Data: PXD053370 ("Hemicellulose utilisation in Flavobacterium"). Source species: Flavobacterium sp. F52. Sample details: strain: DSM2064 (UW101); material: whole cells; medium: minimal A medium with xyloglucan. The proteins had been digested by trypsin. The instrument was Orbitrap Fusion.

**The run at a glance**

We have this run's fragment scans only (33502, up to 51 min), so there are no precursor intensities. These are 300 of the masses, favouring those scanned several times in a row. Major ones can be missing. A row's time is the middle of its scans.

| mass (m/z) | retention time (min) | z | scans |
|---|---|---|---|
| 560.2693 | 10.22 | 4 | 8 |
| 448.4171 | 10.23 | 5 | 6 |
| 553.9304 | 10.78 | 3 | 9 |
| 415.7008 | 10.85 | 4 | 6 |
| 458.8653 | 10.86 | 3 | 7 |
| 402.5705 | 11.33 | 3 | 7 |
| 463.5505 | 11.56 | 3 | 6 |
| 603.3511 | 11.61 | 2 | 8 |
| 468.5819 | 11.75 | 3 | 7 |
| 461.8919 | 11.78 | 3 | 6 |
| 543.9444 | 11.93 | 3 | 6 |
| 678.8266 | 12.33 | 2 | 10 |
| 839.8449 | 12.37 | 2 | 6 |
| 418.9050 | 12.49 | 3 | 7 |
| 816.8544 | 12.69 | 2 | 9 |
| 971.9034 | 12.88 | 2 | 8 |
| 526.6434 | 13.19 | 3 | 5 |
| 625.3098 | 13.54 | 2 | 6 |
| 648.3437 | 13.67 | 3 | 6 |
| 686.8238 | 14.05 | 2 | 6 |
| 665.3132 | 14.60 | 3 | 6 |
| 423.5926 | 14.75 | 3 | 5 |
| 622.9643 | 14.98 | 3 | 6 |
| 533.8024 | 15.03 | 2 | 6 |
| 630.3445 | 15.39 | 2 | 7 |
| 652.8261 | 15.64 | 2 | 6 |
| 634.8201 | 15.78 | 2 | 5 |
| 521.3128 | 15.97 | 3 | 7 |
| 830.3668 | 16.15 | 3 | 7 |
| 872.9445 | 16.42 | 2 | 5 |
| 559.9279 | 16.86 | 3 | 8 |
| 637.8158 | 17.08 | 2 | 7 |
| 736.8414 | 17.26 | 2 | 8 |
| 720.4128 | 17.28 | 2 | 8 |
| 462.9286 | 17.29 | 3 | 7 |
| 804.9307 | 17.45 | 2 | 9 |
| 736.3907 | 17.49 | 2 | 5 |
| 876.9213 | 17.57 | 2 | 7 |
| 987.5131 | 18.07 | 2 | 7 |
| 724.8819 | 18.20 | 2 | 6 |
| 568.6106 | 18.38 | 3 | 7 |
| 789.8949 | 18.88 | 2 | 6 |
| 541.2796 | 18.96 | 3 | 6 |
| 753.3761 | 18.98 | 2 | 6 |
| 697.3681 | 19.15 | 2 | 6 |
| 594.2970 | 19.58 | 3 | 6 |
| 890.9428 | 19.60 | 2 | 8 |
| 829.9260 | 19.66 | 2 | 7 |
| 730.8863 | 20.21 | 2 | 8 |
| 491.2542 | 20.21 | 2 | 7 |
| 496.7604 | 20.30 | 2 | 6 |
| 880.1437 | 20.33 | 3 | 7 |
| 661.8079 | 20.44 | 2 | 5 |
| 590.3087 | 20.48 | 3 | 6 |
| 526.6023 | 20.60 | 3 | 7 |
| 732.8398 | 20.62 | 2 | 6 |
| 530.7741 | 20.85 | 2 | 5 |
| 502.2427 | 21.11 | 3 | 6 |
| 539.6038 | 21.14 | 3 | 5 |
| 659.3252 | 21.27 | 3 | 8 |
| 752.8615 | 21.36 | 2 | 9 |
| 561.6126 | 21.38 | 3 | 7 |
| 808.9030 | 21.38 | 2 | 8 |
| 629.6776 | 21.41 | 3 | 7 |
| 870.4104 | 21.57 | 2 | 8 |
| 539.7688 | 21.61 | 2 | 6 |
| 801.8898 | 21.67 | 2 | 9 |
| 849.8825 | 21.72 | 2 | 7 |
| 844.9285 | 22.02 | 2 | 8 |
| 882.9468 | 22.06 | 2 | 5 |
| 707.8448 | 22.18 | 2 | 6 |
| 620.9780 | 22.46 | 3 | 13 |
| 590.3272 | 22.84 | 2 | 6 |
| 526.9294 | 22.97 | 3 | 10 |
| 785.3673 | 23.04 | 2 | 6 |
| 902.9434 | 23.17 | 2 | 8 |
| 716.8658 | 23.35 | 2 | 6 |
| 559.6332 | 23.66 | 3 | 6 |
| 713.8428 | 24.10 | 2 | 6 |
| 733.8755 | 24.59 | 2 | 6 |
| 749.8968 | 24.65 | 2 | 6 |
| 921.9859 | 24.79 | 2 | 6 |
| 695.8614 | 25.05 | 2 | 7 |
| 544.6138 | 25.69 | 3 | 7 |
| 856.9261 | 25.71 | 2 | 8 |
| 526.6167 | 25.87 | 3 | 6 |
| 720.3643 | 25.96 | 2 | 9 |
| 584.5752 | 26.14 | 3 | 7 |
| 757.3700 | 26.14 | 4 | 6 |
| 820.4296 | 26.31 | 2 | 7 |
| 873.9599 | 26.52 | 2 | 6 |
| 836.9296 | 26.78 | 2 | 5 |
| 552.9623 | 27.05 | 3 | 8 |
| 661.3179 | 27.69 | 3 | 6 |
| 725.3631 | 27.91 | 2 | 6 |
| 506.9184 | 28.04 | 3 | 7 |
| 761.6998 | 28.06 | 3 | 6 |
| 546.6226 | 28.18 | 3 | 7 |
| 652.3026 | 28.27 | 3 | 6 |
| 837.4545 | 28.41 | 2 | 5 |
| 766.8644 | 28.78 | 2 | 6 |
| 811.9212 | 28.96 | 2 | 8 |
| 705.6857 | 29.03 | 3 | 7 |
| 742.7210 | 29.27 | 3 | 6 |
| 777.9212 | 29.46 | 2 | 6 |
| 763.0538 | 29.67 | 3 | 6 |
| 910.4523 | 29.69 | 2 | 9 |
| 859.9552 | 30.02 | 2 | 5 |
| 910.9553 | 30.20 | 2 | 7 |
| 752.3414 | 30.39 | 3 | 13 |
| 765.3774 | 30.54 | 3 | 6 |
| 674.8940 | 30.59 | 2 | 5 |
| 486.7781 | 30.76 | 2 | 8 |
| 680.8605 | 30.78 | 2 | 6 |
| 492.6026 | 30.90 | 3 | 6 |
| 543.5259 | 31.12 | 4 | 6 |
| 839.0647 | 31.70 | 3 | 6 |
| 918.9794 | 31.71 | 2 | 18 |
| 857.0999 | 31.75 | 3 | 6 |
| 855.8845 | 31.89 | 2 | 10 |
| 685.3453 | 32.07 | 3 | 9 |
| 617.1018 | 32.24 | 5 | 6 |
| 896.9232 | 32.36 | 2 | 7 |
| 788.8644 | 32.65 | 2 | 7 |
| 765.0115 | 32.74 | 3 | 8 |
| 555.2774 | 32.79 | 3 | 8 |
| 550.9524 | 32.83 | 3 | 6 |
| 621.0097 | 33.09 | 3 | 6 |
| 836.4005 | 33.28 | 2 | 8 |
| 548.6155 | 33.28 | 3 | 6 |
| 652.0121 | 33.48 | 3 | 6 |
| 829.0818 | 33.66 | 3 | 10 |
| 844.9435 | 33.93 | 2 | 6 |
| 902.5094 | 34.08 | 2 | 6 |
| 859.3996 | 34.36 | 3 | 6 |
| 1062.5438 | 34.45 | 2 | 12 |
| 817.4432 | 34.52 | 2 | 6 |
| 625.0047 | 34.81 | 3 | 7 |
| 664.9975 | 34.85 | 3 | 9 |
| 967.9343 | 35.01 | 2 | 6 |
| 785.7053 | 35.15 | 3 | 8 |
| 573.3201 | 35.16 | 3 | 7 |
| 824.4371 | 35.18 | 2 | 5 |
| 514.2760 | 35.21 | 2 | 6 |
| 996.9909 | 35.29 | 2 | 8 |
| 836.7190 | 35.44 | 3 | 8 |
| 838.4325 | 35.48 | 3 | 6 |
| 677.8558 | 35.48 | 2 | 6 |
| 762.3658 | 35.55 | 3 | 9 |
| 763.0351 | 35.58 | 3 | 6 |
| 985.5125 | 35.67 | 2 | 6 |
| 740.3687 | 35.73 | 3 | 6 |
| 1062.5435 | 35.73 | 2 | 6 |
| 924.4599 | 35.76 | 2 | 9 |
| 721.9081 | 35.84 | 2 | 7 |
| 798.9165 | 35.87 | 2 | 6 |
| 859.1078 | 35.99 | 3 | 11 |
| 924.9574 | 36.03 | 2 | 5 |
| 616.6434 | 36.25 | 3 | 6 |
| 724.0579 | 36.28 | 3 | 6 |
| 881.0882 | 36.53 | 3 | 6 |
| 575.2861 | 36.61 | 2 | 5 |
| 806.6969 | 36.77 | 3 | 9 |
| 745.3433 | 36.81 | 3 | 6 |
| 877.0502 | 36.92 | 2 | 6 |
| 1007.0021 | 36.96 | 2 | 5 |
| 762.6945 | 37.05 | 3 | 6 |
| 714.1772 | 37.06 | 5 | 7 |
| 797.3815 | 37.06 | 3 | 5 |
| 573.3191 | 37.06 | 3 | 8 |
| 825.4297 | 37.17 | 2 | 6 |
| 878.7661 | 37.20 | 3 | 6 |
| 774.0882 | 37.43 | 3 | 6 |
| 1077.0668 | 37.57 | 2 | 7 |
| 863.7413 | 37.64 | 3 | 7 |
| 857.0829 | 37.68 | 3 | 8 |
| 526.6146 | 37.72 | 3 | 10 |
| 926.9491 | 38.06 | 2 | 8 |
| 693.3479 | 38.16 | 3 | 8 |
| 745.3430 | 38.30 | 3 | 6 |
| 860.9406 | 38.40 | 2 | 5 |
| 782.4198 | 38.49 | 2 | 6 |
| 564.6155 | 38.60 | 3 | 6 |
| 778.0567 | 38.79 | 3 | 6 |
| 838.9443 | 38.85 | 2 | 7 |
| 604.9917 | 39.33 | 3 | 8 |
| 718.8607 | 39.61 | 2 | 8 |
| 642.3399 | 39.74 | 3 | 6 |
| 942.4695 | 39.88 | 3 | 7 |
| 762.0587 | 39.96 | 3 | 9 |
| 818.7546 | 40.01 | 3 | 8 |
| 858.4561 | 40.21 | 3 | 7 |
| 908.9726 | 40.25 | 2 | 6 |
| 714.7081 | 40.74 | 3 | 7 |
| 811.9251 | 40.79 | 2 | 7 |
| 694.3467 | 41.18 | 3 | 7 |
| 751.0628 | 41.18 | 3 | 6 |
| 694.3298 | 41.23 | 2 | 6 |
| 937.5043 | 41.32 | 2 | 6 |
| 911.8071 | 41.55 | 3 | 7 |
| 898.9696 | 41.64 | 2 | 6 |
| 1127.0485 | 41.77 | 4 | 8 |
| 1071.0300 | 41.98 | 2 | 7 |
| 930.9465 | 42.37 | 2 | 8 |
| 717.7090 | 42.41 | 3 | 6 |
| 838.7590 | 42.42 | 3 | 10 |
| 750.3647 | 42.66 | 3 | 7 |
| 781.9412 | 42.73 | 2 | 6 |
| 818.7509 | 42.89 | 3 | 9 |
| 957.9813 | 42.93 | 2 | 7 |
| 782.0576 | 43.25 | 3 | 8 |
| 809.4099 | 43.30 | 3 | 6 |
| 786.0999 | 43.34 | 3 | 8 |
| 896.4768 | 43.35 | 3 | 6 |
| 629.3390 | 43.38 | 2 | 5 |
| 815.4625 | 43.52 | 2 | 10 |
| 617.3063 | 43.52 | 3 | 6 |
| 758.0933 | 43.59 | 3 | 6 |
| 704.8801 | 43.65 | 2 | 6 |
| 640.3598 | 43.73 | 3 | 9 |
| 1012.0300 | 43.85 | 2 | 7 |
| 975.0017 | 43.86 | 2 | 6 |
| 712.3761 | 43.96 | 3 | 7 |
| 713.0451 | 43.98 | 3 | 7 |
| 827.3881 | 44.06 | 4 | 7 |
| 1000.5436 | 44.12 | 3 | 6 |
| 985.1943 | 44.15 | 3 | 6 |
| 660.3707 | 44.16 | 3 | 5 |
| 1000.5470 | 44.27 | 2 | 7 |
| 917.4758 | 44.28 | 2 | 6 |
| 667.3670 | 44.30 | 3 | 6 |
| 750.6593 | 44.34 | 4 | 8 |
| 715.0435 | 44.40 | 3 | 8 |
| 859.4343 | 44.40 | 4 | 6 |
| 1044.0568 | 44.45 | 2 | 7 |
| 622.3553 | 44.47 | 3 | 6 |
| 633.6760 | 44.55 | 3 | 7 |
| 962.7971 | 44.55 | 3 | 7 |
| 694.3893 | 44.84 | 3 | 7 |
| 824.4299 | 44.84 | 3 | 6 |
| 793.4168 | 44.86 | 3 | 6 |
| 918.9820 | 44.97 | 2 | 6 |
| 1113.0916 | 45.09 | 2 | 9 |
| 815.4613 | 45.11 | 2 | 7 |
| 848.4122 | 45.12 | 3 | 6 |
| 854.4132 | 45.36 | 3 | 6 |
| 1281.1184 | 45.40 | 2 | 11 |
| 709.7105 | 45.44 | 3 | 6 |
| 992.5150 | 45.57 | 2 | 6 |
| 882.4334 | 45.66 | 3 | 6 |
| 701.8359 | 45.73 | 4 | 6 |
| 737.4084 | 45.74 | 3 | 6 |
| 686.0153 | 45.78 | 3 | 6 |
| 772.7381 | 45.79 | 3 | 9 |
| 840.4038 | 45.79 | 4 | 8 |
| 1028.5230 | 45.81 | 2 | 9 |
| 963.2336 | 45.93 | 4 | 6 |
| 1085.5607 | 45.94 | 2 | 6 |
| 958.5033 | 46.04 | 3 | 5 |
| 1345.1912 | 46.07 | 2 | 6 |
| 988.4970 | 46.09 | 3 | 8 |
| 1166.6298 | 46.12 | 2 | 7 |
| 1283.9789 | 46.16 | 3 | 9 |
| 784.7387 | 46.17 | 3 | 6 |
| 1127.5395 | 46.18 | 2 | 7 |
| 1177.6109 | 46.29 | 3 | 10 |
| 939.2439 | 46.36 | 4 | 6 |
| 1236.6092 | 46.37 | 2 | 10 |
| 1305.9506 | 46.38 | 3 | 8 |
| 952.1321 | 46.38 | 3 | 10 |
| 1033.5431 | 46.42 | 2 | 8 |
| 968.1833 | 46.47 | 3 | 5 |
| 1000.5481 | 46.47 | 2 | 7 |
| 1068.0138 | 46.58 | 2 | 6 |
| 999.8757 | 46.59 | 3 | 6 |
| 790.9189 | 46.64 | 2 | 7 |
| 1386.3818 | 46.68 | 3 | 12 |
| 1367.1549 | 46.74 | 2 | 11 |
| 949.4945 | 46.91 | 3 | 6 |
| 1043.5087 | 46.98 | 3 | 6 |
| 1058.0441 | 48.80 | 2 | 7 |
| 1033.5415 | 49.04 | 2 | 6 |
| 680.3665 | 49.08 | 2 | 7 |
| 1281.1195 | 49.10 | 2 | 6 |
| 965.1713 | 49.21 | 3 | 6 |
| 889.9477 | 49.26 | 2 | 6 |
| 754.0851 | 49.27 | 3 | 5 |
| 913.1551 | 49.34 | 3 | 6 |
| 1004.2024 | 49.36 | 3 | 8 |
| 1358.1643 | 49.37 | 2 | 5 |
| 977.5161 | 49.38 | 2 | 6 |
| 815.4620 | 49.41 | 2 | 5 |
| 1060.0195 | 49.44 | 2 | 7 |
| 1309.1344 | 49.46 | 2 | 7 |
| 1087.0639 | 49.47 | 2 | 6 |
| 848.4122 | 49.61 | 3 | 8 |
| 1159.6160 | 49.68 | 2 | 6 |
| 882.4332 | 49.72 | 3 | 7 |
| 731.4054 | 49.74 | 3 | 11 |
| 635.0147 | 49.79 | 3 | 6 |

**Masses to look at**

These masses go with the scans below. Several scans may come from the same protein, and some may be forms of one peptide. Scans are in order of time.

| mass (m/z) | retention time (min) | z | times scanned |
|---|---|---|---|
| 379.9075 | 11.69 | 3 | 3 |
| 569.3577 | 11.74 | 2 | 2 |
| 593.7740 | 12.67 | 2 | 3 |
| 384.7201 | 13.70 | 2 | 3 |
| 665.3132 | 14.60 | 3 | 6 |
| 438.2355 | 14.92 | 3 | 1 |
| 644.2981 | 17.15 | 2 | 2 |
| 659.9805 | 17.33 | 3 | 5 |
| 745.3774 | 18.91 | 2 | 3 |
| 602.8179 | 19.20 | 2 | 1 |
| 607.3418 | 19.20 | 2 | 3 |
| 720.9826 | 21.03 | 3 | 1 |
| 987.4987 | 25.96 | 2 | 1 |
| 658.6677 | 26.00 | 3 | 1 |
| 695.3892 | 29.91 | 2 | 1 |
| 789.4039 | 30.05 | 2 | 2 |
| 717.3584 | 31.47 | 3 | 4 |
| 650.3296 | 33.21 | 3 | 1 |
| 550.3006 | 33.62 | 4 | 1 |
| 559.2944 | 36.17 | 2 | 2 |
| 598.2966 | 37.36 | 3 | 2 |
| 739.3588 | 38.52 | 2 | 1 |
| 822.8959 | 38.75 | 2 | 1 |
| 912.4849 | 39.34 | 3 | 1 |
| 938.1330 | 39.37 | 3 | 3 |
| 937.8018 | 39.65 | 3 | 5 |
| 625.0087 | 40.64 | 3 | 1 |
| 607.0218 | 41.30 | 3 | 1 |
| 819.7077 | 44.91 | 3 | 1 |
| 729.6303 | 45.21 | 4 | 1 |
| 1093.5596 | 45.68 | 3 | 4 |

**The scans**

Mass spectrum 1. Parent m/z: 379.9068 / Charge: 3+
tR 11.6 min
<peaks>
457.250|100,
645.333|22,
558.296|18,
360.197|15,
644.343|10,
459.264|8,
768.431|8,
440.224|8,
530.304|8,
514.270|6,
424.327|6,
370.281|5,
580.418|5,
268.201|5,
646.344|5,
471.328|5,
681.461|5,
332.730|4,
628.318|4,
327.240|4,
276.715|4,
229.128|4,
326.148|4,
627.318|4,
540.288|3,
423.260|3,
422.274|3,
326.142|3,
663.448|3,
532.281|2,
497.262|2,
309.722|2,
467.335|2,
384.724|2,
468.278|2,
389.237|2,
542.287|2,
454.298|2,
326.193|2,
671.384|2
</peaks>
Candidate peptides:
1) KLKPITPGQR: 0.99
From: Large ribosomal subunit protein uL2 (rplB, A0AAC9D0A3, Flavobacterium anhuiense)
Peak identities:
ion	m/z
y4	457.250
y5	558.296
y3	360.197
y7	768.431
y4-NH3	440.224
b3	370.281
b5	580.418
b6	681.461
y4^2	229.128
y5-H2O	540.288
b6-H2O	663.448
b4	467.335
y7^2	384.724
y6	671.384

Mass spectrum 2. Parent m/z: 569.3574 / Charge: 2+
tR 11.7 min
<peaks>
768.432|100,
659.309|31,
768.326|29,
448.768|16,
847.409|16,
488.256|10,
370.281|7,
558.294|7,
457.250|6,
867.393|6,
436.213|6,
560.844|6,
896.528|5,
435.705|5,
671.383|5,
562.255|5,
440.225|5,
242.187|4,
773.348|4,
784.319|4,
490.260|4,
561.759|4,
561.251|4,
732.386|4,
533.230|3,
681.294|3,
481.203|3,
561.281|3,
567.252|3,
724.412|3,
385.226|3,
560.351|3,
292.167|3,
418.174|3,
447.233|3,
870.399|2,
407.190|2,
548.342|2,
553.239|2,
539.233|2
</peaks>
The same neutral mass as scan 1, at another charge and at about the same time. Shared peaks include scan 1's b3, y4, y5, y6 and y7.
Candidate peptides:
1) KLKPITPGQR: 0.99
From: Large ribosomal subunit protein uL2 (rplB, A0AAC9D0A3, Flavobacterium anhuiense)
Peak identities:
ion	m/z
y7	768.432
y8^2	448.768
b3	370.281
y5	558.294
y4	457.250
precursor-NH3^2	560.844
y8	896.528
y6	671.383
y4-NH3	440.225
b2	242.187
precursor-H2O^2	560.351
Looks chimeric with: YKDELTQNK/2 at m/z 569.79, with b2 292.167, b3 407.190, y4 490.260, y6 732.386, y7 847.409

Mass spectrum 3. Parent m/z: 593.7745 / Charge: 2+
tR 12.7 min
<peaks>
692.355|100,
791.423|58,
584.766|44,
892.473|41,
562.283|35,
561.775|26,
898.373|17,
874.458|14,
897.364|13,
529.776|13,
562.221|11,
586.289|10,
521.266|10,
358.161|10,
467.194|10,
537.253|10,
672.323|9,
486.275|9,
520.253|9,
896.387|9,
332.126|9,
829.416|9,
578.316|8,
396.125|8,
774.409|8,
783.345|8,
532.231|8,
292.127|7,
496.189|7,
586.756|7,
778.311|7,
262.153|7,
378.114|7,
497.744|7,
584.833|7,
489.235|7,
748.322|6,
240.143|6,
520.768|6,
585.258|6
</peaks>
Candidate peptides:
1) M(ox)M(ox)TVGGGSSSLK: 0.90
From: Glycoside hydrolase family 3 protein (NU08_1964, A0A444W081, Flavobacterium anhuiense)
Peak identities:
ion	m/z
y8	692.355
y9	791.423
precursor-H2O^2	584.766
y10	892.473
precursor-CH4SO^2	561.775
y10-H2O	874.458
y11^2	520.253
b3-CH4SO	332.126
y6	578.316
b3	396.125
b3-H2O	378.114
precursor-NH3^2	585.258

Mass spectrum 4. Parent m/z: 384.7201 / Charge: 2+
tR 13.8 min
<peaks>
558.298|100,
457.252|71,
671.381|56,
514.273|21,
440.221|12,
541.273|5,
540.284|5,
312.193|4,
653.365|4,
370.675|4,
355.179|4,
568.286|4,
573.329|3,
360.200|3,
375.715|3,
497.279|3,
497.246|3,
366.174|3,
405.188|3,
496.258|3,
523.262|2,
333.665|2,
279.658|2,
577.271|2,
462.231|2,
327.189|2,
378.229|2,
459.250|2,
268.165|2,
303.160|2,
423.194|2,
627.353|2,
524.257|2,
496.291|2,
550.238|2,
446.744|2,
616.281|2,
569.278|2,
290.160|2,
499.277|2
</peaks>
Compared with scan 1, the neutral mass is about 369.27 Da lighter. The peaks in common include scan 1's y3, y4, y5 and y6. Moved by the same mass: scan 1's b6 to 312.193 (b3 here).
Candidate peptides:
1) PITPGQR: 0.95
From: Large ribosomal subunit protein uL2 (rplB, A0AAC9D0A3, Flavobacterium anhuiense)
Peak identities:
ion	m/z
y5	558.298
y4	457.252
y6	671.381
y4-NH3	440.221
y5-NH3	541.273
y5-H2O	540.284
b3	312.193
y6-H2O	653.365
y3	360.200
precursor-H2O^2	375.715
y5^2	279.658
y6-H2O^2	327.189

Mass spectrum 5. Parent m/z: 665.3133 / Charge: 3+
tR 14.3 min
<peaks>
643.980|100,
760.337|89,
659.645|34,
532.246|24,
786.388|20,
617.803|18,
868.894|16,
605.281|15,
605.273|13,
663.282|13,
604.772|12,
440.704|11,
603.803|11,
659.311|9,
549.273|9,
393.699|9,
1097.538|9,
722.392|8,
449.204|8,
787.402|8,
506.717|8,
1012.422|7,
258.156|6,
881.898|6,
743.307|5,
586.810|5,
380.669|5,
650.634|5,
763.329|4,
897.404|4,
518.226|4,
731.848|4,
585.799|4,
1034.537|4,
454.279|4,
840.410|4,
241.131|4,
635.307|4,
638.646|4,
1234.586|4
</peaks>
Candidate peptides:
1) TRPVAM(ox)NPVDHPMGGGEGR: 0.99
From: Large ribosomal subunit protein uL2 (rplB, A0AAC9D0A3, Flavobacterium anhuiense)
Peak identities:
ion	m/z
precursor-CH4SO^3	643.980
y8	760.337
precursor-NH3^3	659.645
y6	532.246
b7	786.388
b11^2	617.803
y17^2	868.894
y12^2+i	605.273
y7	663.282
y12^2	604.772
precursor-H2O^3	659.311
b10^2	549.273
b7^2	393.699
b10	1097.538
b7-CH4SO	722.392
y9^2	449.204
y10^2	506.717
y10	1012.422
b2	258.156
b17^2	881.898
y8-NH3	743.307
y8^2	380.669
y9	897.404
b13^2	731.848
b4	454.279
b2-NH3	241.131
b11	1234.586

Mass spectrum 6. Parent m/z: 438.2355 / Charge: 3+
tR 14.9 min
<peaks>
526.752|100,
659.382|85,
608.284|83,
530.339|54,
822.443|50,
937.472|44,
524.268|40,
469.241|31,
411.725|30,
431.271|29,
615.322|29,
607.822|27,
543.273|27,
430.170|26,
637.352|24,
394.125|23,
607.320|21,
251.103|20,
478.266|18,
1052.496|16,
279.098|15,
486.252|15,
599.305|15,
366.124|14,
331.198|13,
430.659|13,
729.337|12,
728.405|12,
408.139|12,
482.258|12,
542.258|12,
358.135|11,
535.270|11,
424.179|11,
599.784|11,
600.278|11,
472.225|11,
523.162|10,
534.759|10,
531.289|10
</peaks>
Candidate peptides:
1) VKNDQLHFSPK: 0.99
From: Maltose phosphorylase (SAMN02927916_0530, A0ABY0L7H0, Flavobacterium anhuiense)
Peak identities:
ion	m/z
b9-NH3^2	526.752
y5	615.322
y10^2+i	607.822
y9^2	543.273
y10^2	607.320
y4	478.266
y8^2	486.252
y3	331.198
y6	728.405
internal NDQ	358.135
b9^2	535.270
y9-NH3^2	534.759

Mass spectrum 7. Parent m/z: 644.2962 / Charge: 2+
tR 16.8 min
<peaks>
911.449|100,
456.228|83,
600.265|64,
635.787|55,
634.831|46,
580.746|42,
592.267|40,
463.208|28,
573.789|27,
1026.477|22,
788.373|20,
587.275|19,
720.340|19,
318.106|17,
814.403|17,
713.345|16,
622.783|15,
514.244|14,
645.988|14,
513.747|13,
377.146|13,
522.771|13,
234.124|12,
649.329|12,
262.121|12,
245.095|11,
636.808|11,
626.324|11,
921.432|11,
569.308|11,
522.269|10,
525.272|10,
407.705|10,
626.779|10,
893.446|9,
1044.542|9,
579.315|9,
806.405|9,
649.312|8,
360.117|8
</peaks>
Candidate peptides:
1) NFDPTIHC(cam)QR: 0.99
Peak identities:
ion	m/z
y7	911.449
y7^2	456.228
y4	600.265
precursor-NH3^2	635.787
y3	463.208
y8	1026.477
y9^2	587.275
y6	814.403
y5	713.345
y8^2+i	514.244
y8^2	513.747
b3	377.146
a2	234.124
b2	262.121
b2-NH3	245.095
y6^2	407.705
y7-H2O	893.446
b3-NH3	360.117

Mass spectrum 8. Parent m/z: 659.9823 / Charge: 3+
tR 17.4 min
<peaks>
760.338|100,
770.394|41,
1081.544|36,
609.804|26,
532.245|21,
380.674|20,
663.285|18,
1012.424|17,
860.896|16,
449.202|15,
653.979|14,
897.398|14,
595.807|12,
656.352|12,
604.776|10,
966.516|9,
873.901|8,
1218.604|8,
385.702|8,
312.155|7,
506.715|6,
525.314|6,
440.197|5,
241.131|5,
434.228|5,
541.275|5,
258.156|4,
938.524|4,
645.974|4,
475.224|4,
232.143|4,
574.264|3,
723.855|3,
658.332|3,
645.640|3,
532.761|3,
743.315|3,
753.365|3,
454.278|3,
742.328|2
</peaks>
Relative to scan 5, this peptide measures about 15.99 Da lighter. Shared peaks include that scan's y7, y8, y8^2, y9, y9^2, y10, y10^2 and y12^2. Moved by the same mass, divided by the ion's charge: that scan's b7 to 770.394, b7^2 to 385.702, b10 to 1081.544, b10^2 to 541.275, b11 to 1218.604.
Candidate peptides:
1) TRPVAMNPVDHPMGGGEGR: 0.99
From: Large ribosomal subunit protein uL2 (rplB, A0AAC9D0A3, Flavobacterium anhuiense)
Peak identities:
ion	m/z
y8	760.338
b7	770.394
b10	1081.544
b11^2	609.804
y6	532.245
y8^2	380.674
y7	663.285
y10	1012.424
y17^2	860.896
y9^2	449.202
precursor-H2O^3	653.979
y9	897.398
b6	656.352
y12^2	604.776
b9	966.516
b17^2	873.901
b11	1218.604
b7^2	385.702
internal PVD	312.155
y10^2	506.715
b5	525.314
y9-H2O^2	440.197
b2-NH3	241.131
b8^2	434.228
b10^2	541.275
b2	258.156
a9	938.524
y5	475.224
y2	232.143
y17^3	574.264
b13^2	723.855
b12^2	658.332
b10-NH3^2	532.761
y8-NH3	743.315
b7-NH3	753.365
b4	454.278
y8-H2O	742.328

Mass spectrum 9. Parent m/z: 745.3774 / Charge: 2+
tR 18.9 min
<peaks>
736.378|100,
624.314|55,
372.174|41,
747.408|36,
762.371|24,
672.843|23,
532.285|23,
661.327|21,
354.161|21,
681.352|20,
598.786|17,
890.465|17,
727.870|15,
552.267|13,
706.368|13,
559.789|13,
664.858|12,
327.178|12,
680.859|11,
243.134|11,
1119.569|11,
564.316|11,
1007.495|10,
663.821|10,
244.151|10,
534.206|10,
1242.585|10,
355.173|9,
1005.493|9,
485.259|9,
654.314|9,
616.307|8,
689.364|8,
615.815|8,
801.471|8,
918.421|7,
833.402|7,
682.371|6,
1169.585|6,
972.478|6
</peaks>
Candidate peptides:
1) EIEIDKTETHFK: 0.99
Peak identities:
ion	m/z
precursor-H2O^2	736.378
y10^2	624.314
b3	372.174
y6	762.371
y4	532.285
y5	661.327
b3-H2O	354.161
b10^2	598.786
y7	890.465
y9^2	559.789
y11^2	680.859
b2	243.134
b11-NH3^2	663.821
y8	1005.493
b4	485.259

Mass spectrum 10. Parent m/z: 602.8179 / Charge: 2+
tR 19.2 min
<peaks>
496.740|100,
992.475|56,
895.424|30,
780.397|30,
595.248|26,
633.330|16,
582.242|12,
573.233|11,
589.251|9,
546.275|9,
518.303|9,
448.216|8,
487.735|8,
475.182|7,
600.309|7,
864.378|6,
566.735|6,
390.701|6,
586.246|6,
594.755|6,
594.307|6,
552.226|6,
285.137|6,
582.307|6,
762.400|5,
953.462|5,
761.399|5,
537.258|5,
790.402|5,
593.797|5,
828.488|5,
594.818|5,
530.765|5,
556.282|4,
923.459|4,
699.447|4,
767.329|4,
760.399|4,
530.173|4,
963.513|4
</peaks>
Candidate peptides:
1) IVPDFDTNRK: 0.99
Peak identities:
ion	m/z
y8^2	496.740
y8	992.475
y7	895.424
y6	780.397
y5	633.330
y9^2	546.275
y4	518.303
y7^2	448.216
y8-H2O^2	487.735
internal PDFD	475.182
y6^2	390.701
precursor-NH3^2	594.307

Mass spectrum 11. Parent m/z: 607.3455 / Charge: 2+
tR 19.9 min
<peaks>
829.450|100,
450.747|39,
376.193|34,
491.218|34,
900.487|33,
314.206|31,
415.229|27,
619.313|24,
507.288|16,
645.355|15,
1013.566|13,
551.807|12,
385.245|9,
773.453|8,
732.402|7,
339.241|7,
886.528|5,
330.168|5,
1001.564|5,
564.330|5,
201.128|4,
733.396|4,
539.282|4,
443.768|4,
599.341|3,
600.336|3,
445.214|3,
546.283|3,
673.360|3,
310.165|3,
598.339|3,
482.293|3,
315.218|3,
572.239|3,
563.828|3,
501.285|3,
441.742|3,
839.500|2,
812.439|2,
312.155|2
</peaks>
Candidate peptides:
1) SLIAPIKN(deam)SGGR: 0.99
From: Large ribosomal subunit protein uL2 (rplB, A0AAC9D0A3, Flavobacterium anhuiense)
Peak identities:
ion	m/z
y8	829.450
y9^2	450.747
y4	376.193
y5	491.218
y9	900.487
b3	314.206
y8^2	415.229
y6	619.313
y10^2	507.288
y10	1013.566
b4	385.245
y7	732.402
internal PIK	339.241
precursor-H2O^2	598.339
b5	482.293
y11^2	563.828
y9-H2O^2	441.742

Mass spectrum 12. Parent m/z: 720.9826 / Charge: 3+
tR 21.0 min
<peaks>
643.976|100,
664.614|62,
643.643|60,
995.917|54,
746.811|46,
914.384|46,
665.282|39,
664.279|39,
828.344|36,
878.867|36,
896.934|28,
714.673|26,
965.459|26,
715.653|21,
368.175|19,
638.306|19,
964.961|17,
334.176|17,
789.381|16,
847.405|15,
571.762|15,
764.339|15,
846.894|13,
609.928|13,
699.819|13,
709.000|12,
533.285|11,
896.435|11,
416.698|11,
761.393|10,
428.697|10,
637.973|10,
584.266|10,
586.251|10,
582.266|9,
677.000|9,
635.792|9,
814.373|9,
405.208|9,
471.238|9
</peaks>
Candidate peptides:
1) GIYATYYHGGMDQDERER: 0.90
Peak identities:
ion	m/z
y16^3+i	664.614
y16^2	995.917
y12^2	746.811
y15^2	914.384
b12^2	665.282
y16^3	664.279
y13^2	828.344
y14^2	878.867
b3	334.176
y15^3	609.928
y6^2	416.698
b7-H2O	814.373
b4	405.208
Looks chimeric with: MVHVDHHLGDQQEVMLNR/3 at m/z 720.01, with b3 368.175, y4 533.285, b5 582.266, y6 761.393

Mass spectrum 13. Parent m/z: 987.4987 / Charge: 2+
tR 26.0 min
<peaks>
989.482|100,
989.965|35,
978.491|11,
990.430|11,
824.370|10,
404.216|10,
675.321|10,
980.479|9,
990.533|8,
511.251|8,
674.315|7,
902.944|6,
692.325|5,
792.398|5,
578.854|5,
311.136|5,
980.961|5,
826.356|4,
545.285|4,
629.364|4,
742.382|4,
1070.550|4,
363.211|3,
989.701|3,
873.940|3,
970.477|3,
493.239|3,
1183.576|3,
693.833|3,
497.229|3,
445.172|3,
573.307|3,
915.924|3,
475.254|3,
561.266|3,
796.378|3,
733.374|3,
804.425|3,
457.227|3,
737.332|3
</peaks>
Candidate peptides:
1) IGGYTVSLNHENTLAGAEK: 0.90
From: Maltose phosphorylase (SAMN02927916_0530, A0ABY0L7H0, Flavobacterium anhuiense)
Peak identities:
ion	m/z
precursor-H2O^2	978.491
y4	404.216
y16^2	873.940
y11	1183.576
b13^2	693.833
b6-H2O	573.307
y5	475.254
y14-NH3^2	733.374

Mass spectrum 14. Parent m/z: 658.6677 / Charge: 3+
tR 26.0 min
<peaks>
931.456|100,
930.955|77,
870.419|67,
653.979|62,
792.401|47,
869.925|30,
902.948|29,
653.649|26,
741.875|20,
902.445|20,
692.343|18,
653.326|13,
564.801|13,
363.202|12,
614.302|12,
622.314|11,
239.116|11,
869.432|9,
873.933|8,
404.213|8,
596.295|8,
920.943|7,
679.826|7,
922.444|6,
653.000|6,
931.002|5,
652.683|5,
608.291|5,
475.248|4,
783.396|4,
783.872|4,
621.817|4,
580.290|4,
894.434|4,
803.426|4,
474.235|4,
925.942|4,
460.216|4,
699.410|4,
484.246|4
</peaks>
Same neutral mass as scan 13, in a different charge state and at about the same time. Shared peaks include that scan's y4, y5 and y16^2.
Candidate peptides:
1) IGGYTVSLNHENTLAGAEK: 0.99
From: Maltose phosphorylase (SAMN02927916_0530, A0ABY0L7H0, Flavobacterium anhuiense)
Peak identities:
ion	m/z
y18^2+i	931.456
y18^2	930.955
y15^2	792.401
y17^2+i	902.948
y14^2	741.875
y17^2	902.445
y13^2	692.343
y16^2	873.933
y4	404.213
y18-NH3^2	922.444
y5	475.248
y15-H2O^2	783.396
y8	803.426
b5-H2O	474.235

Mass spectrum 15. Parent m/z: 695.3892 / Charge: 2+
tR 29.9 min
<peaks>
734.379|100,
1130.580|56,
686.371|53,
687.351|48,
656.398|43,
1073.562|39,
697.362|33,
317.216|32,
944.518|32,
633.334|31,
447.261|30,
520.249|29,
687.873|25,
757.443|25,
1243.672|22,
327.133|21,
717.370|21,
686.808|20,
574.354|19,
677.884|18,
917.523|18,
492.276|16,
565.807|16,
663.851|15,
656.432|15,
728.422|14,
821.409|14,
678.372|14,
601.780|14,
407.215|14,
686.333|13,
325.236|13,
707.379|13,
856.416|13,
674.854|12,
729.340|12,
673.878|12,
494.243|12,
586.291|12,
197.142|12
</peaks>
Candidate peptides:
1) ARYEITPLEGLK: 0.99
From: Glycoside hydrolase family 3 protein (NU08_1964, A0A444W081, Flavobacterium anhuiense)
Peak identities:
ion	m/z
b6	734.379
b10	1130.580
y6	656.398
b9	1073.562
y3	317.216
b8	944.518
b5	633.334
b4	520.249
y7	757.443
b11	1243.672
b7-H2O^2	407.215

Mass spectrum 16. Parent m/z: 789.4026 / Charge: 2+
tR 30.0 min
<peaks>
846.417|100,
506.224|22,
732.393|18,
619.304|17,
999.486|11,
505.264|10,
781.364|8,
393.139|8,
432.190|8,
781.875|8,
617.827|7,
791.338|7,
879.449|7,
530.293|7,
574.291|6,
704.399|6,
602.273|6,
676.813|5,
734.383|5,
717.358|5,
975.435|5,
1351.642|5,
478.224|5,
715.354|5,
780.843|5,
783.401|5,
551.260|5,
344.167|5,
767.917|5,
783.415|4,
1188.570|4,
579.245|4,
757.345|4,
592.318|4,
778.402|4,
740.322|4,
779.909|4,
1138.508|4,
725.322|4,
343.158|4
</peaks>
Candidate peptides:
1) IIYDNIPTDVEASK: 0.90
Peak identities:
ion	m/z
y8	846.417
internal IYDN	506.224
b6	732.393
b5	619.304
b4	505.264
internal YDN	393.139
a6	704.399
b5-NH3	602.273
y12	1351.642
y11	1188.570
internal DNI	343.158

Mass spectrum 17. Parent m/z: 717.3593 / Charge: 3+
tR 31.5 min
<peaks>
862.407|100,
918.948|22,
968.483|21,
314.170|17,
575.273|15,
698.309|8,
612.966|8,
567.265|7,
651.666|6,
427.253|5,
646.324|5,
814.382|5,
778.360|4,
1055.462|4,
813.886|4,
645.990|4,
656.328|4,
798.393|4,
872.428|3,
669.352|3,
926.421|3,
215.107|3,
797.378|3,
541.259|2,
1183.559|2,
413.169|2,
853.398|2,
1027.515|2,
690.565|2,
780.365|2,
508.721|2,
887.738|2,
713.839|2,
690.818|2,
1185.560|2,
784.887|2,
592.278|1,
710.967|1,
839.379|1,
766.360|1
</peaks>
Candidate peptides:
1) DVVLPAEDKKEEVMFMNR: 0.99
From: 37-kD nucleoid-associated bacterial protein (NU08_0157, A0A444W489, Flavobacterium anhuiense)
Peak identities:
ion	m/z
y14^2	862.407
y15^2	918.948
y16^2	968.483
b3	314.170
y5	698.309
y15^3	612.966
y4	567.265
b4	427.253
y16^3+i	646.324
y13^2+i	814.382
y12^2	778.360
y8	1055.462
y13^2	813.886
y16^3	645.990
y10^2	656.328
internal PAEDKK	669.352
y7	926.421
y6	797.378
internal PAEDK	541.259
y9	1183.559
y14-H2O^2	853.398
y11^2	713.839
y9^2	592.278

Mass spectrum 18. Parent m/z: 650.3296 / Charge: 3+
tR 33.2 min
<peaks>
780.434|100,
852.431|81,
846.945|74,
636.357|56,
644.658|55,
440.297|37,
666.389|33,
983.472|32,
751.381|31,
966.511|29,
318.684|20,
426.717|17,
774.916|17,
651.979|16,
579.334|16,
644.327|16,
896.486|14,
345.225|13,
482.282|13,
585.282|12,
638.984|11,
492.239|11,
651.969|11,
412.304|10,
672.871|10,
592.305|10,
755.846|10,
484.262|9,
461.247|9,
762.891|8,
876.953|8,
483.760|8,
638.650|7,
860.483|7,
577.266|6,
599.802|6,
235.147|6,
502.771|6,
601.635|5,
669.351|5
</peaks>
Candidate peptides:
1) RLGIPENWMTDGPHGIR: 0.99
From: Glycoside hydrolase family 3 protein (NU08_1964, A0A444W081, Flavobacterium anhuiense)
Peak identities:
ion	m/z
b7	780.434
y8	852.431
y6	636.357
precursor-NH3^3	644.658
b4	440.297
b6	666.389
y9	983.472
y7	751.381
b8	966.511
y6^2	318.684
y8^2	426.717
y5	579.334
precursor-H2O^3	644.327
y3	345.225
y4	482.282
y10^2	585.282
y9^2	492.239
a4	412.304
b8^2+i	484.262
b8^2	483.760
b10^2	599.802

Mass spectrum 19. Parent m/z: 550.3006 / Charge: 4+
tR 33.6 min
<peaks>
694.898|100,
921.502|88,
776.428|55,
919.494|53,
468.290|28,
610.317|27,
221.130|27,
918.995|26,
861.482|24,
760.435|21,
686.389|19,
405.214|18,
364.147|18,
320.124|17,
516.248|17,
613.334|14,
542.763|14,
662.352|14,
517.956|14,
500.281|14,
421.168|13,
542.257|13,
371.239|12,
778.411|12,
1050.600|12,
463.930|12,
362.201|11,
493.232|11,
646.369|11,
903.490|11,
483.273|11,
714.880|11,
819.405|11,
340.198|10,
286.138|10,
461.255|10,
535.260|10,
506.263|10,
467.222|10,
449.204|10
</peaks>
Candidate peptides:
1) ITFDGLYPNKKPTITFNTK: 0.90
Peak identities:
ion	m/z
y12^2	694.898
y8	921.502
y13^2	776.428
b16^2+i	919.494
internal PNKK	468.290
y5	610.317
b16^2	918.995
y15^2	861.482
y12-NH3^2	686.389
internal TFD	364.147
internal FDG	320.124
b5-H2O	516.248
y13^3	517.956
internal TFDG	421.168
internal NKK	371.239
y11^2	646.369
y8-H2O	903.490
internal PNK	340.198
internal DGL	286.138
y8^2	461.255
internal DGLY	449.204

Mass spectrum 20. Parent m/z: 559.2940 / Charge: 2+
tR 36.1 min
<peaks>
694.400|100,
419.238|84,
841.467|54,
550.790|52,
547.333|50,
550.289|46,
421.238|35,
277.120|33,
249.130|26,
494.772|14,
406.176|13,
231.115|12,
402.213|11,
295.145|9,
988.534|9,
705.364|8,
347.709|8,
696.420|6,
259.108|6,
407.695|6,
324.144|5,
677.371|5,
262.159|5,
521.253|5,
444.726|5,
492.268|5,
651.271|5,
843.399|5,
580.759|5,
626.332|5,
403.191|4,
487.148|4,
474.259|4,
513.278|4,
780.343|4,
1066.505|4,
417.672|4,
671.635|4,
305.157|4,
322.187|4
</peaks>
Candidate peptides:
1) EFFFKPFR: 0.99
From: 37-kD nucleoid-associated bacterial protein (NU08_0157, A0A444W489, Flavobacterium anhuiense)
Peak identities:
ion	m/z
y5	694.400
y3	419.238
y6	841.467
precursor-H2O^2+i	550.790
y4	547.333
precursor-H2O^2	550.289
y6^2	421.238
b2	277.120
y7^2	494.772
b3-H2O	406.176
y3-NH3	402.213
internal FF	295.145
y7	988.534
y5^2	347.709
b2-H2O	259.108
y5-NH3	677.371
y2-NH3	305.157
y2	322.187

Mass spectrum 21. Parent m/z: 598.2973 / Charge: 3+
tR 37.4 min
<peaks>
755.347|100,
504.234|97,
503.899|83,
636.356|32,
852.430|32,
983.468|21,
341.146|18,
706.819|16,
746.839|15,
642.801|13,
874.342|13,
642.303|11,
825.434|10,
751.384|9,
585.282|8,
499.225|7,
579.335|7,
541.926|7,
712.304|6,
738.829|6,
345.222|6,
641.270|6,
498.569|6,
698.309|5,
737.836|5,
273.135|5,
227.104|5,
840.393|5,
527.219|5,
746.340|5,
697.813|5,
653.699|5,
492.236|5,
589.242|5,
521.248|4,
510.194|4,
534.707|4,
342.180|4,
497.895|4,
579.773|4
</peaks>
Relative to scan 18, the neutral mass is about 156.10 Da lighter. The peaks in common include scan 18's y3, y5, y6, y7, y8, y9, y9^2 and y10^2.
Candidate peptides:
1) LGIPENWMTDGPHGIR: 0.99
From: Glycoside hydrolase family 3 protein (NU08_1964, A0A444W081, Flavobacterium anhuiense)
Peak identities:
ion	m/z
y13^2	755.347
y13^3+i	504.234
y13^3	503.899
y6	636.356
y8	852.430
y9	983.468
internal PEN	341.146
y12^2	706.819
y13-NH3^2	746.839
y11^2+i	642.801
y11^2	642.303
y7	751.384
y10^2	585.282
y5	579.335
y3	345.222
y12-NH3^2	698.309
internal PE	227.104
y15^2	840.393
y13-H2O^2	746.340
y12-H2O^2	697.813
y9^2	492.236

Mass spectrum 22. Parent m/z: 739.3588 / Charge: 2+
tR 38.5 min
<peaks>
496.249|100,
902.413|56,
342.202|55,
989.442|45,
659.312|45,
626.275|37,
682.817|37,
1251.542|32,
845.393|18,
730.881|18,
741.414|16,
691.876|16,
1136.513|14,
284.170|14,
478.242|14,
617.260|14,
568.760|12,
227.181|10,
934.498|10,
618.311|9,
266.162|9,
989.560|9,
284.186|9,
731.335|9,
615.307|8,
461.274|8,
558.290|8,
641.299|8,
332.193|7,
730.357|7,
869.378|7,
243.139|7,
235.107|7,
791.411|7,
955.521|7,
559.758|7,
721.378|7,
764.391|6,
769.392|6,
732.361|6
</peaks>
Candidate peptides:
1) LIDFSGWYPDHK: 0.99
From: Glycosyltransferase involved in cell wall bisynthesis (SAMN02927916_1410, A0ABY0LHR7, Flavobacterium anhuiense)
Peak identities:
ion	m/z
y4	496.249
y7	902.413
b3	342.202
y8	989.442
y5	659.312
y10^2	626.275
y11^2	682.817
y10	1251.542
y6	845.393
y9	1136.513
y2	284.170
y4-H2O	478.242
y10-H2O^2	617.260
y9^2	568.760
y2-H2O	266.162
b6-H2O	615.307
b5-H2O	558.290
y5-H2O	641.299
precursor-H2O^2	730.357
internal FS	235.107
y9-H2O^2	559.758

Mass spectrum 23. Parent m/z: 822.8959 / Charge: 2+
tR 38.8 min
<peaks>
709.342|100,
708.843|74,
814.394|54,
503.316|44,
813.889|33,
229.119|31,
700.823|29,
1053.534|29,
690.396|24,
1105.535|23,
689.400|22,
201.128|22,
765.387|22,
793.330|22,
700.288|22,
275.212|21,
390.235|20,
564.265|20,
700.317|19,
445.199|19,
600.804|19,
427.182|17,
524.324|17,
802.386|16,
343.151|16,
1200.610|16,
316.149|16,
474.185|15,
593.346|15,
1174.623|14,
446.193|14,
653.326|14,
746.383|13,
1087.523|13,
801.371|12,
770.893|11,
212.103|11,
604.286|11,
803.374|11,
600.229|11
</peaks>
Candidate peptides:
1) DLSEFNSYWLDKK: 0.99
Peak identities:
ion	m/z
y11^2+i	709.342
y11^2	708.843
precursor-NH3^2	814.394
y4	503.316
precursor-H2O^2	813.889
b2	229.119
y11-NH3^2+i	700.823
y8	1053.534
y5	689.400
y12^2	765.387
b7	793.330
y2	275.212
y3	390.235
y11-NH3^2	700.317
b4	445.199
y9^2	600.804
b4-H2O	427.182
y9	1200.610
b3	316.149

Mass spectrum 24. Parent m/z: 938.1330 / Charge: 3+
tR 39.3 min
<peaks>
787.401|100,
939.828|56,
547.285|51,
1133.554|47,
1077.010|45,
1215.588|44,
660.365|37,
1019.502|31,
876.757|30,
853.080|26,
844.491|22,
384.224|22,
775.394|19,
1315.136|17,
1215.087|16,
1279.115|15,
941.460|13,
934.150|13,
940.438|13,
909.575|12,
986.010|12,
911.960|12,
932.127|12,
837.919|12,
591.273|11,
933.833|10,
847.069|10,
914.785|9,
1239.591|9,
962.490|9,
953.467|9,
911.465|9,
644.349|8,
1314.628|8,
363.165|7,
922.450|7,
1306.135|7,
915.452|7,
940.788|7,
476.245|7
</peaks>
Candidate peptides:
1) ALAQYLDN(deam)TFTPPAKPAEWYNATTK: 0.80
2) something else: 0.20
Peak identities:
ion	m/z
y14^2	787.401
b5	547.285
y20^2	1133.554
y19^2	1077.010
y21^2+i	1215.588
b6	660.365
y18^2	1019.502
y23^3	876.757
y22^3	853.080
b4	384.224
b7	775.394
y23^2+i	1315.136
y21^2	1215.087
y22^2	1279.115
y16^2+i	911.960
precursor-H2O^3	932.127
y15^2	837.919
b11	1239.591
y17-NH3^2	953.467
y16^2	911.465
y23^2	1314.628
internal AQY	363.165
y23-NH3^2	1306.135

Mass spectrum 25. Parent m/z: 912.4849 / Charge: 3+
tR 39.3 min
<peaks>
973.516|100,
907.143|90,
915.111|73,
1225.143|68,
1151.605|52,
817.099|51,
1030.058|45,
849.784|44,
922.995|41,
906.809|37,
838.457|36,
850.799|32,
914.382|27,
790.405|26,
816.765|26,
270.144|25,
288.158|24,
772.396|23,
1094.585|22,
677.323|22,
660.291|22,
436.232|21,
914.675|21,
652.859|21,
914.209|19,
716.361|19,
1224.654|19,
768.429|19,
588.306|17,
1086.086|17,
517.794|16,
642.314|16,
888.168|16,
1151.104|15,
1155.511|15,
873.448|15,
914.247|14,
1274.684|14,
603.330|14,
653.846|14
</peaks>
Candidate peptides:
1) TSVFNQLTGLNQQVGNYPGITVEKK: 0.90
From: Ferrous iron transport protein B (NU08_2883, A0A444VWM2, Flavobacterium anhuiense)
Peak identities:
ion	m/z
y18^2	973.516
precursor-NH3^3+i	907.143
y22^3+i	817.099
y19^2	1030.058
y23^3	849.784
y17^2	922.995
precursor-NH3^3	906.809
b7	790.405
y22^3	816.765
b3-H2O	270.144
b3	288.158
b7-H2O	772.396
b6	677.323
b6-NH3	660.291
y12^2	652.859
y22^2	1224.654
y9^2	517.794
y21^2	1151.104
b8-H2O	873.448
y11^2	603.330

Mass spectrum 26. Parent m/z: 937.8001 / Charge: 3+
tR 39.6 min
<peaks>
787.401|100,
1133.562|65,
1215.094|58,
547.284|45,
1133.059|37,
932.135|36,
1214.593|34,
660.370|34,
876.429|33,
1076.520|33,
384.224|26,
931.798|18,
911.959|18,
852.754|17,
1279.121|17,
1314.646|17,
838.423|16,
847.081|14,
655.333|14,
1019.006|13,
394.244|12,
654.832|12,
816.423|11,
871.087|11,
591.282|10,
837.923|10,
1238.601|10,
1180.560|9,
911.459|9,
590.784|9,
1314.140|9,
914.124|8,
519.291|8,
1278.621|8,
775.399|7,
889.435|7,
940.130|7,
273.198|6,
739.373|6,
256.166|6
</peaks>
Candidate peptides:
1) ALAQYLDNTFTPPAKPAEWYNATTK: 0.99
Peak identities:
ion	m/z
y14^2	787.401
y20^2+i	1133.562
y21^2+i	1215.094
b5	547.284
y20^2	1133.059
precursor-NH3^3	932.135
y21^2	1214.593
b6	660.370
y23^3	876.429
y19^2	1076.520
b4	384.224
precursor-H2O^3	931.798
y16^2+i	911.959
y22^3	852.754
y22^2+i	1279.121
y23^2+i	1314.646
y15^2+i	838.423
y11^2+i	655.333
y18^2	1019.006
internal PPAK	394.244
y11^2	654.832
b15^2	816.423
y10^2+i	591.282
y15^2	837.923
b11	1238.601
y10	1180.560
y16^2	911.459
y10^2	590.784
y23^2	1314.140
y24^3	914.124
a5	519.291
y22^2	1278.621
b7	775.399
b8	889.435
b3	256.166

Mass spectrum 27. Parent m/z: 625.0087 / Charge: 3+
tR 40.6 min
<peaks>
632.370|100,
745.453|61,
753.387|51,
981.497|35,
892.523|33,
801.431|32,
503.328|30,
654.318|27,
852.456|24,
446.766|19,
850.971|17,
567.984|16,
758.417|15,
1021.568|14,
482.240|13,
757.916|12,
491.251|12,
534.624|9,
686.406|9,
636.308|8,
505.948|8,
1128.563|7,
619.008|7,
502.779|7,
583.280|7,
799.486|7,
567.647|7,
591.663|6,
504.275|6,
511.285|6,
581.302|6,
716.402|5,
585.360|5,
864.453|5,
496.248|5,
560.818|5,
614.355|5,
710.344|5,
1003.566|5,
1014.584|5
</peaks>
Candidate peptides:
1) TAVSHSAVVEFIESLRK: 0.99
Peak identities:
ion	m/z
y5	632.370
y6	745.453
b8	753.387
b10	981.497
y7	892.523
y14^2	801.431
y4	503.328
b7	654.318
b9	852.456
y7^2	446.766
y15^2	850.971
y13^2+i	758.417
y8	1021.568
y13^2	757.916
b10^2	491.251
y14^3	534.624
b7-H2O	636.308
b11	1128.563
precursor-H2O^3	619.008
b6	583.280
y15^3	567.647
y8^2	511.285
b5	496.248
y9^2	560.818
y5-H2O	614.355

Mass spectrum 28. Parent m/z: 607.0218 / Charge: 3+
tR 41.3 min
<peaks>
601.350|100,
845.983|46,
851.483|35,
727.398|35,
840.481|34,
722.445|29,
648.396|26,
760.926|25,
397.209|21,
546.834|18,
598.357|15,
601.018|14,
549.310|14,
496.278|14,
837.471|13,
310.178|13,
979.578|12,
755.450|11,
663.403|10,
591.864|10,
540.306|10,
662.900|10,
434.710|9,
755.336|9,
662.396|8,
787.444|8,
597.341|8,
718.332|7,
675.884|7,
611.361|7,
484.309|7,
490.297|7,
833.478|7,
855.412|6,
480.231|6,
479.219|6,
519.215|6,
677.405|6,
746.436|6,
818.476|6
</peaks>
Candidate peptides:
1) KGLGIEELKELIVSYK: 0.99
From: Ferrous iron transport protein B (NU08_2883, A0A444VWM2, Flavobacterium anhuiense)
Peak identities:
ion	m/z
precursor-NH3^3	601.350
y15^2	845.983
y7	851.483
b7	727.398
b8	840.481
y6	722.445
y13^2	760.926
y3	397.209
y9^2	546.834
b6	598.357
precursor-H2O^3	601.018
b10^2	549.310
y4	496.278
y15-NH3^2	837.471
y2	310.178
y8	979.578
b14^2	755.450
b12^2+2i	663.403
b10-H2O^2	540.306
b12^2+i	662.900
b12^2	662.396
b11-NH3^2	597.341
y11^2	675.884
y10^2	611.361
y8^2	490.297
y7-H2O	833.478
b14-H2O^2	746.436

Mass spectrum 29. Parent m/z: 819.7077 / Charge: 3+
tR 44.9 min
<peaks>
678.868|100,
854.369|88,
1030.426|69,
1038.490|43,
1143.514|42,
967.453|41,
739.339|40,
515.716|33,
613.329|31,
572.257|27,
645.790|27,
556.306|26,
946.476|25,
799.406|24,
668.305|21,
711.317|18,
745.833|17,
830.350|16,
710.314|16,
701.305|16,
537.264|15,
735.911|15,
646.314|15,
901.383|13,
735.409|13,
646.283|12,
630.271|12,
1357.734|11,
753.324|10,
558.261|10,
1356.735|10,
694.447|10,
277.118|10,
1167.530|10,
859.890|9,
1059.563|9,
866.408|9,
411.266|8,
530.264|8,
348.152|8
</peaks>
Candidate peptides:
1) VMDHFAEAELFEALDAMNFEK: 0.99
Peak identities:
ion	m/z
y7	854.369
b9	1030.426
y9	1038.490
b10	1143.514
y8	967.453
y6	739.339
b9^2	515.716
b10^2	572.257
b11^2	645.790
y5	668.305
b13^2	745.833
b7	830.350
b12^2	710.314
b6	701.305
y4	537.264
b8	901.383
b5	630.271
internal FE	277.118
y10	1167.530
b15^2	859.890
internal FAE	348.152

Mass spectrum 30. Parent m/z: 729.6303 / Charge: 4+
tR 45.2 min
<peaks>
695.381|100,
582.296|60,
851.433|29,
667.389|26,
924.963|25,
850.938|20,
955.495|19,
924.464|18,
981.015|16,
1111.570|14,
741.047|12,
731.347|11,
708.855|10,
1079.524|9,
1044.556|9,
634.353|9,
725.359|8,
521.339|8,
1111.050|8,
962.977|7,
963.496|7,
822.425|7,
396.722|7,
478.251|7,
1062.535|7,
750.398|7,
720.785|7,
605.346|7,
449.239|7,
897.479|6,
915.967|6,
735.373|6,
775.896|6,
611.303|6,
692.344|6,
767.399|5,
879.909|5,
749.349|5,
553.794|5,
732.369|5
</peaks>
Candidate peptides:
1) DRVPNIPYLFGNLDGTVFFNDVFKK: 0.90
Peak identities:
ion	m/z
b6	695.381
b5	582.296
y15^2+i	851.433
a6	667.389
y16^2+i	924.963
y15^2	850.938
b8	955.495
y16^2	924.464
y17^2	981.015
y19^3	741.047
y12^2	708.855
y8	1044.556
y4	521.339
y19^2	1111.050
y14^2	822.425
b7^2	396.722
b8^2	478.251
y18^2	1062.535
b13^2	750.398
y7^2	449.239
y7	897.479
y16-NH3^2	915.967

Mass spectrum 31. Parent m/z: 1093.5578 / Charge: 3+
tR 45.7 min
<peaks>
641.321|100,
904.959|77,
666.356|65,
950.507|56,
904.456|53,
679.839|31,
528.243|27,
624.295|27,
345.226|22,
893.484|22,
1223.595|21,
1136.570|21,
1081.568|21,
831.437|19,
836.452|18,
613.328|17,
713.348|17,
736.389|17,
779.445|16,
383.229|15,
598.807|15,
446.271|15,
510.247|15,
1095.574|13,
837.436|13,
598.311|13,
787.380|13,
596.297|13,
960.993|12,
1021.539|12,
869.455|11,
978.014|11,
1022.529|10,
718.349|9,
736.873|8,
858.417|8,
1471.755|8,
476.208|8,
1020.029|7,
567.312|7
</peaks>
Candidate peptides:
1) NLGQDIPVLMNYLPSVVTTSDAGGGIGYTGIR: 0.99
Peak identities:
ion	m/z
b6	641.321
y19^2+i	904.959
y6	666.356
y10	950.507
y19^2	904.456
b5	528.243
b6-NH3	624.295
y3	345.226
y9	893.484
y13	1223.595
y12	1136.570
b10	1081.568
y8	836.452
a6	613.328
y15^2	713.348
y7	779.445
internal PSVV	383.229
y4	446.271
b8	837.436
y20^2	960.993
y11	1021.539
b13	1471.755

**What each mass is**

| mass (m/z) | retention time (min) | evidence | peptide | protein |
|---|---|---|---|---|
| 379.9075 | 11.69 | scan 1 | KLKPITPGQR | rplB |
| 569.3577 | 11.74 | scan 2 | KLKPITPGQR | rplB |
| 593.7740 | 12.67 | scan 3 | M(ox)M(ox)TVGGGSSSLK | Glycoside hydrolase family 3 protein (A0A444W081) |
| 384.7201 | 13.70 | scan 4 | PITPGQR | rplB |
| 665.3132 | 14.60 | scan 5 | TRPVAM(ox)NPVDHPMGGGEGR | rplB |
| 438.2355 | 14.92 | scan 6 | VKNDQLHFSPK | Maltose phosphorylase (A0ABY0L7H0) |
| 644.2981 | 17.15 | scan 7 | NFDPTIHC(cam)QR | - |
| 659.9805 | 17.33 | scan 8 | TRPVAMNPVDHPMGGGEGR | rplB |
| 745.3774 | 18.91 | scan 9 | EIEIDKTETHFK | - |
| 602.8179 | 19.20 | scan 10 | IVPDFDTNRK | - |
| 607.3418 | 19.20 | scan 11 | SLIAPIKN(deam)SGGR | rplB |
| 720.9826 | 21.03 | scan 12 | GIYATYYHGGMDQDERER | - |
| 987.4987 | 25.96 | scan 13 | IGGYTVSLNHENTLAGAEK | Maltose phosphorylase (A0ABY0L7H0) |
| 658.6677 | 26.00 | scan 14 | IGGYTVSLNHENTLAGAEK | Maltose phosphorylase (A0ABY0L7H0) |
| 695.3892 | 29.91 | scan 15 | ARYEITPLEGLK | Glycoside hydrolase family 3 protein (A0A444W081) |
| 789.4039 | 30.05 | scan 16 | IIYDNIPTDVEASK | - |
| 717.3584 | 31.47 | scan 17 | DVVLPAEDKKEEVMFMNR | 37-kD nucleoid-associated bacterial protein (A0A444W489) |
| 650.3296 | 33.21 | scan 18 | RLGIPENWMTDGPHGIR | Glycoside hydrolase family 3 protein (A0A444W081) |
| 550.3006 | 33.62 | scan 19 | ITFDGLYPNKKPTITFNTK | - |
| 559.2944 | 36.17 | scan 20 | EFFFKPFR | 37-kD nucleoid-associated bacterial protein (A0A444W489) |
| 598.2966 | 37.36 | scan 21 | LGIPENWMTDGPHGIR | Glycoside hydrolase family 3 protein (A0A444W081) |
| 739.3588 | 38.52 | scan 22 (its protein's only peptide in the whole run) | LIDFSGWYPDHK | Glycosyltransferase involved in cell wall bisynthesis (A0ABY0LHR7) (rests on one peptide) |
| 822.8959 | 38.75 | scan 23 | DLSEFNSYWLDKK | - |
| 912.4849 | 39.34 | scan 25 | TSVFNQLTGLNQQVGNYPGITVEKK | Ferrous iron transport protein B (A0A444VWM2) |
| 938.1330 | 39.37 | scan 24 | ALAQYLDN(deam)TFTPPAKPAEWYNATTK (uncertain) | - |
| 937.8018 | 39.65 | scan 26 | ALAQYLDNTFTPPAKPAEWYNATTK | - |
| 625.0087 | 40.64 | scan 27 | TAVSHSAVVEFIESLRK | - |
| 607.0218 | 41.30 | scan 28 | KGLGIEELKELIVSYK | Ferrous iron transport protein B (A0A444VWM2) |
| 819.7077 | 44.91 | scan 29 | VMDHFAEAELFEALDAMNFEK | - |
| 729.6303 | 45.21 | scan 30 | DRVPNIPYLFGNLDGTVFFNDVFKK | - |
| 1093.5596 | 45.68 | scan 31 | NLGQDIPVLMNYLPSVVTTSDAGGGIGYTGIR | - |

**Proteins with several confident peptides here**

- Scans 1, 2, 4, 5, 8 and 11: 4 peptides of Large ribosomal subunit protein uL2 (rplB, A0AAC9D0A3, Flavobacterium anhuiense). These scans cover residues 5-14, 32-43 and 220-238 of its 274 residues.
- Scans 3, 15, 18 and 21: 4 peptides of Glycoside hydrolase family 3 protein (NU08_1964, A0A444W081, Flavobacterium anhuiense). These scans cover residues 68-84 and 395-418 of its 738 residues.
- Scans 6, 13 and 14: 2 peptides of Maltose phosphorylase (SAMN02927916_0530, A0ABY0L7H0, Flavobacterium anhuiense). These scans cover residues 262-280 and 701-711 of its 767 residues.
- Scans 17 and 20: 2 peptides of 37-kD nucleoid-associated bacterial protein (NU08_0157, A0A444W489, Flavobacterium anhuiense). These scans cover residues 45-52 and 223-240 of its 352 residues.
- Scans 25 and 28: 2 peptides of Ferrous iron transport protein B (NU08_2883, A0A444VWM2, Flavobacterium anhuiense). These scans cover residues 19-43 and 155-170 of its 699 residues.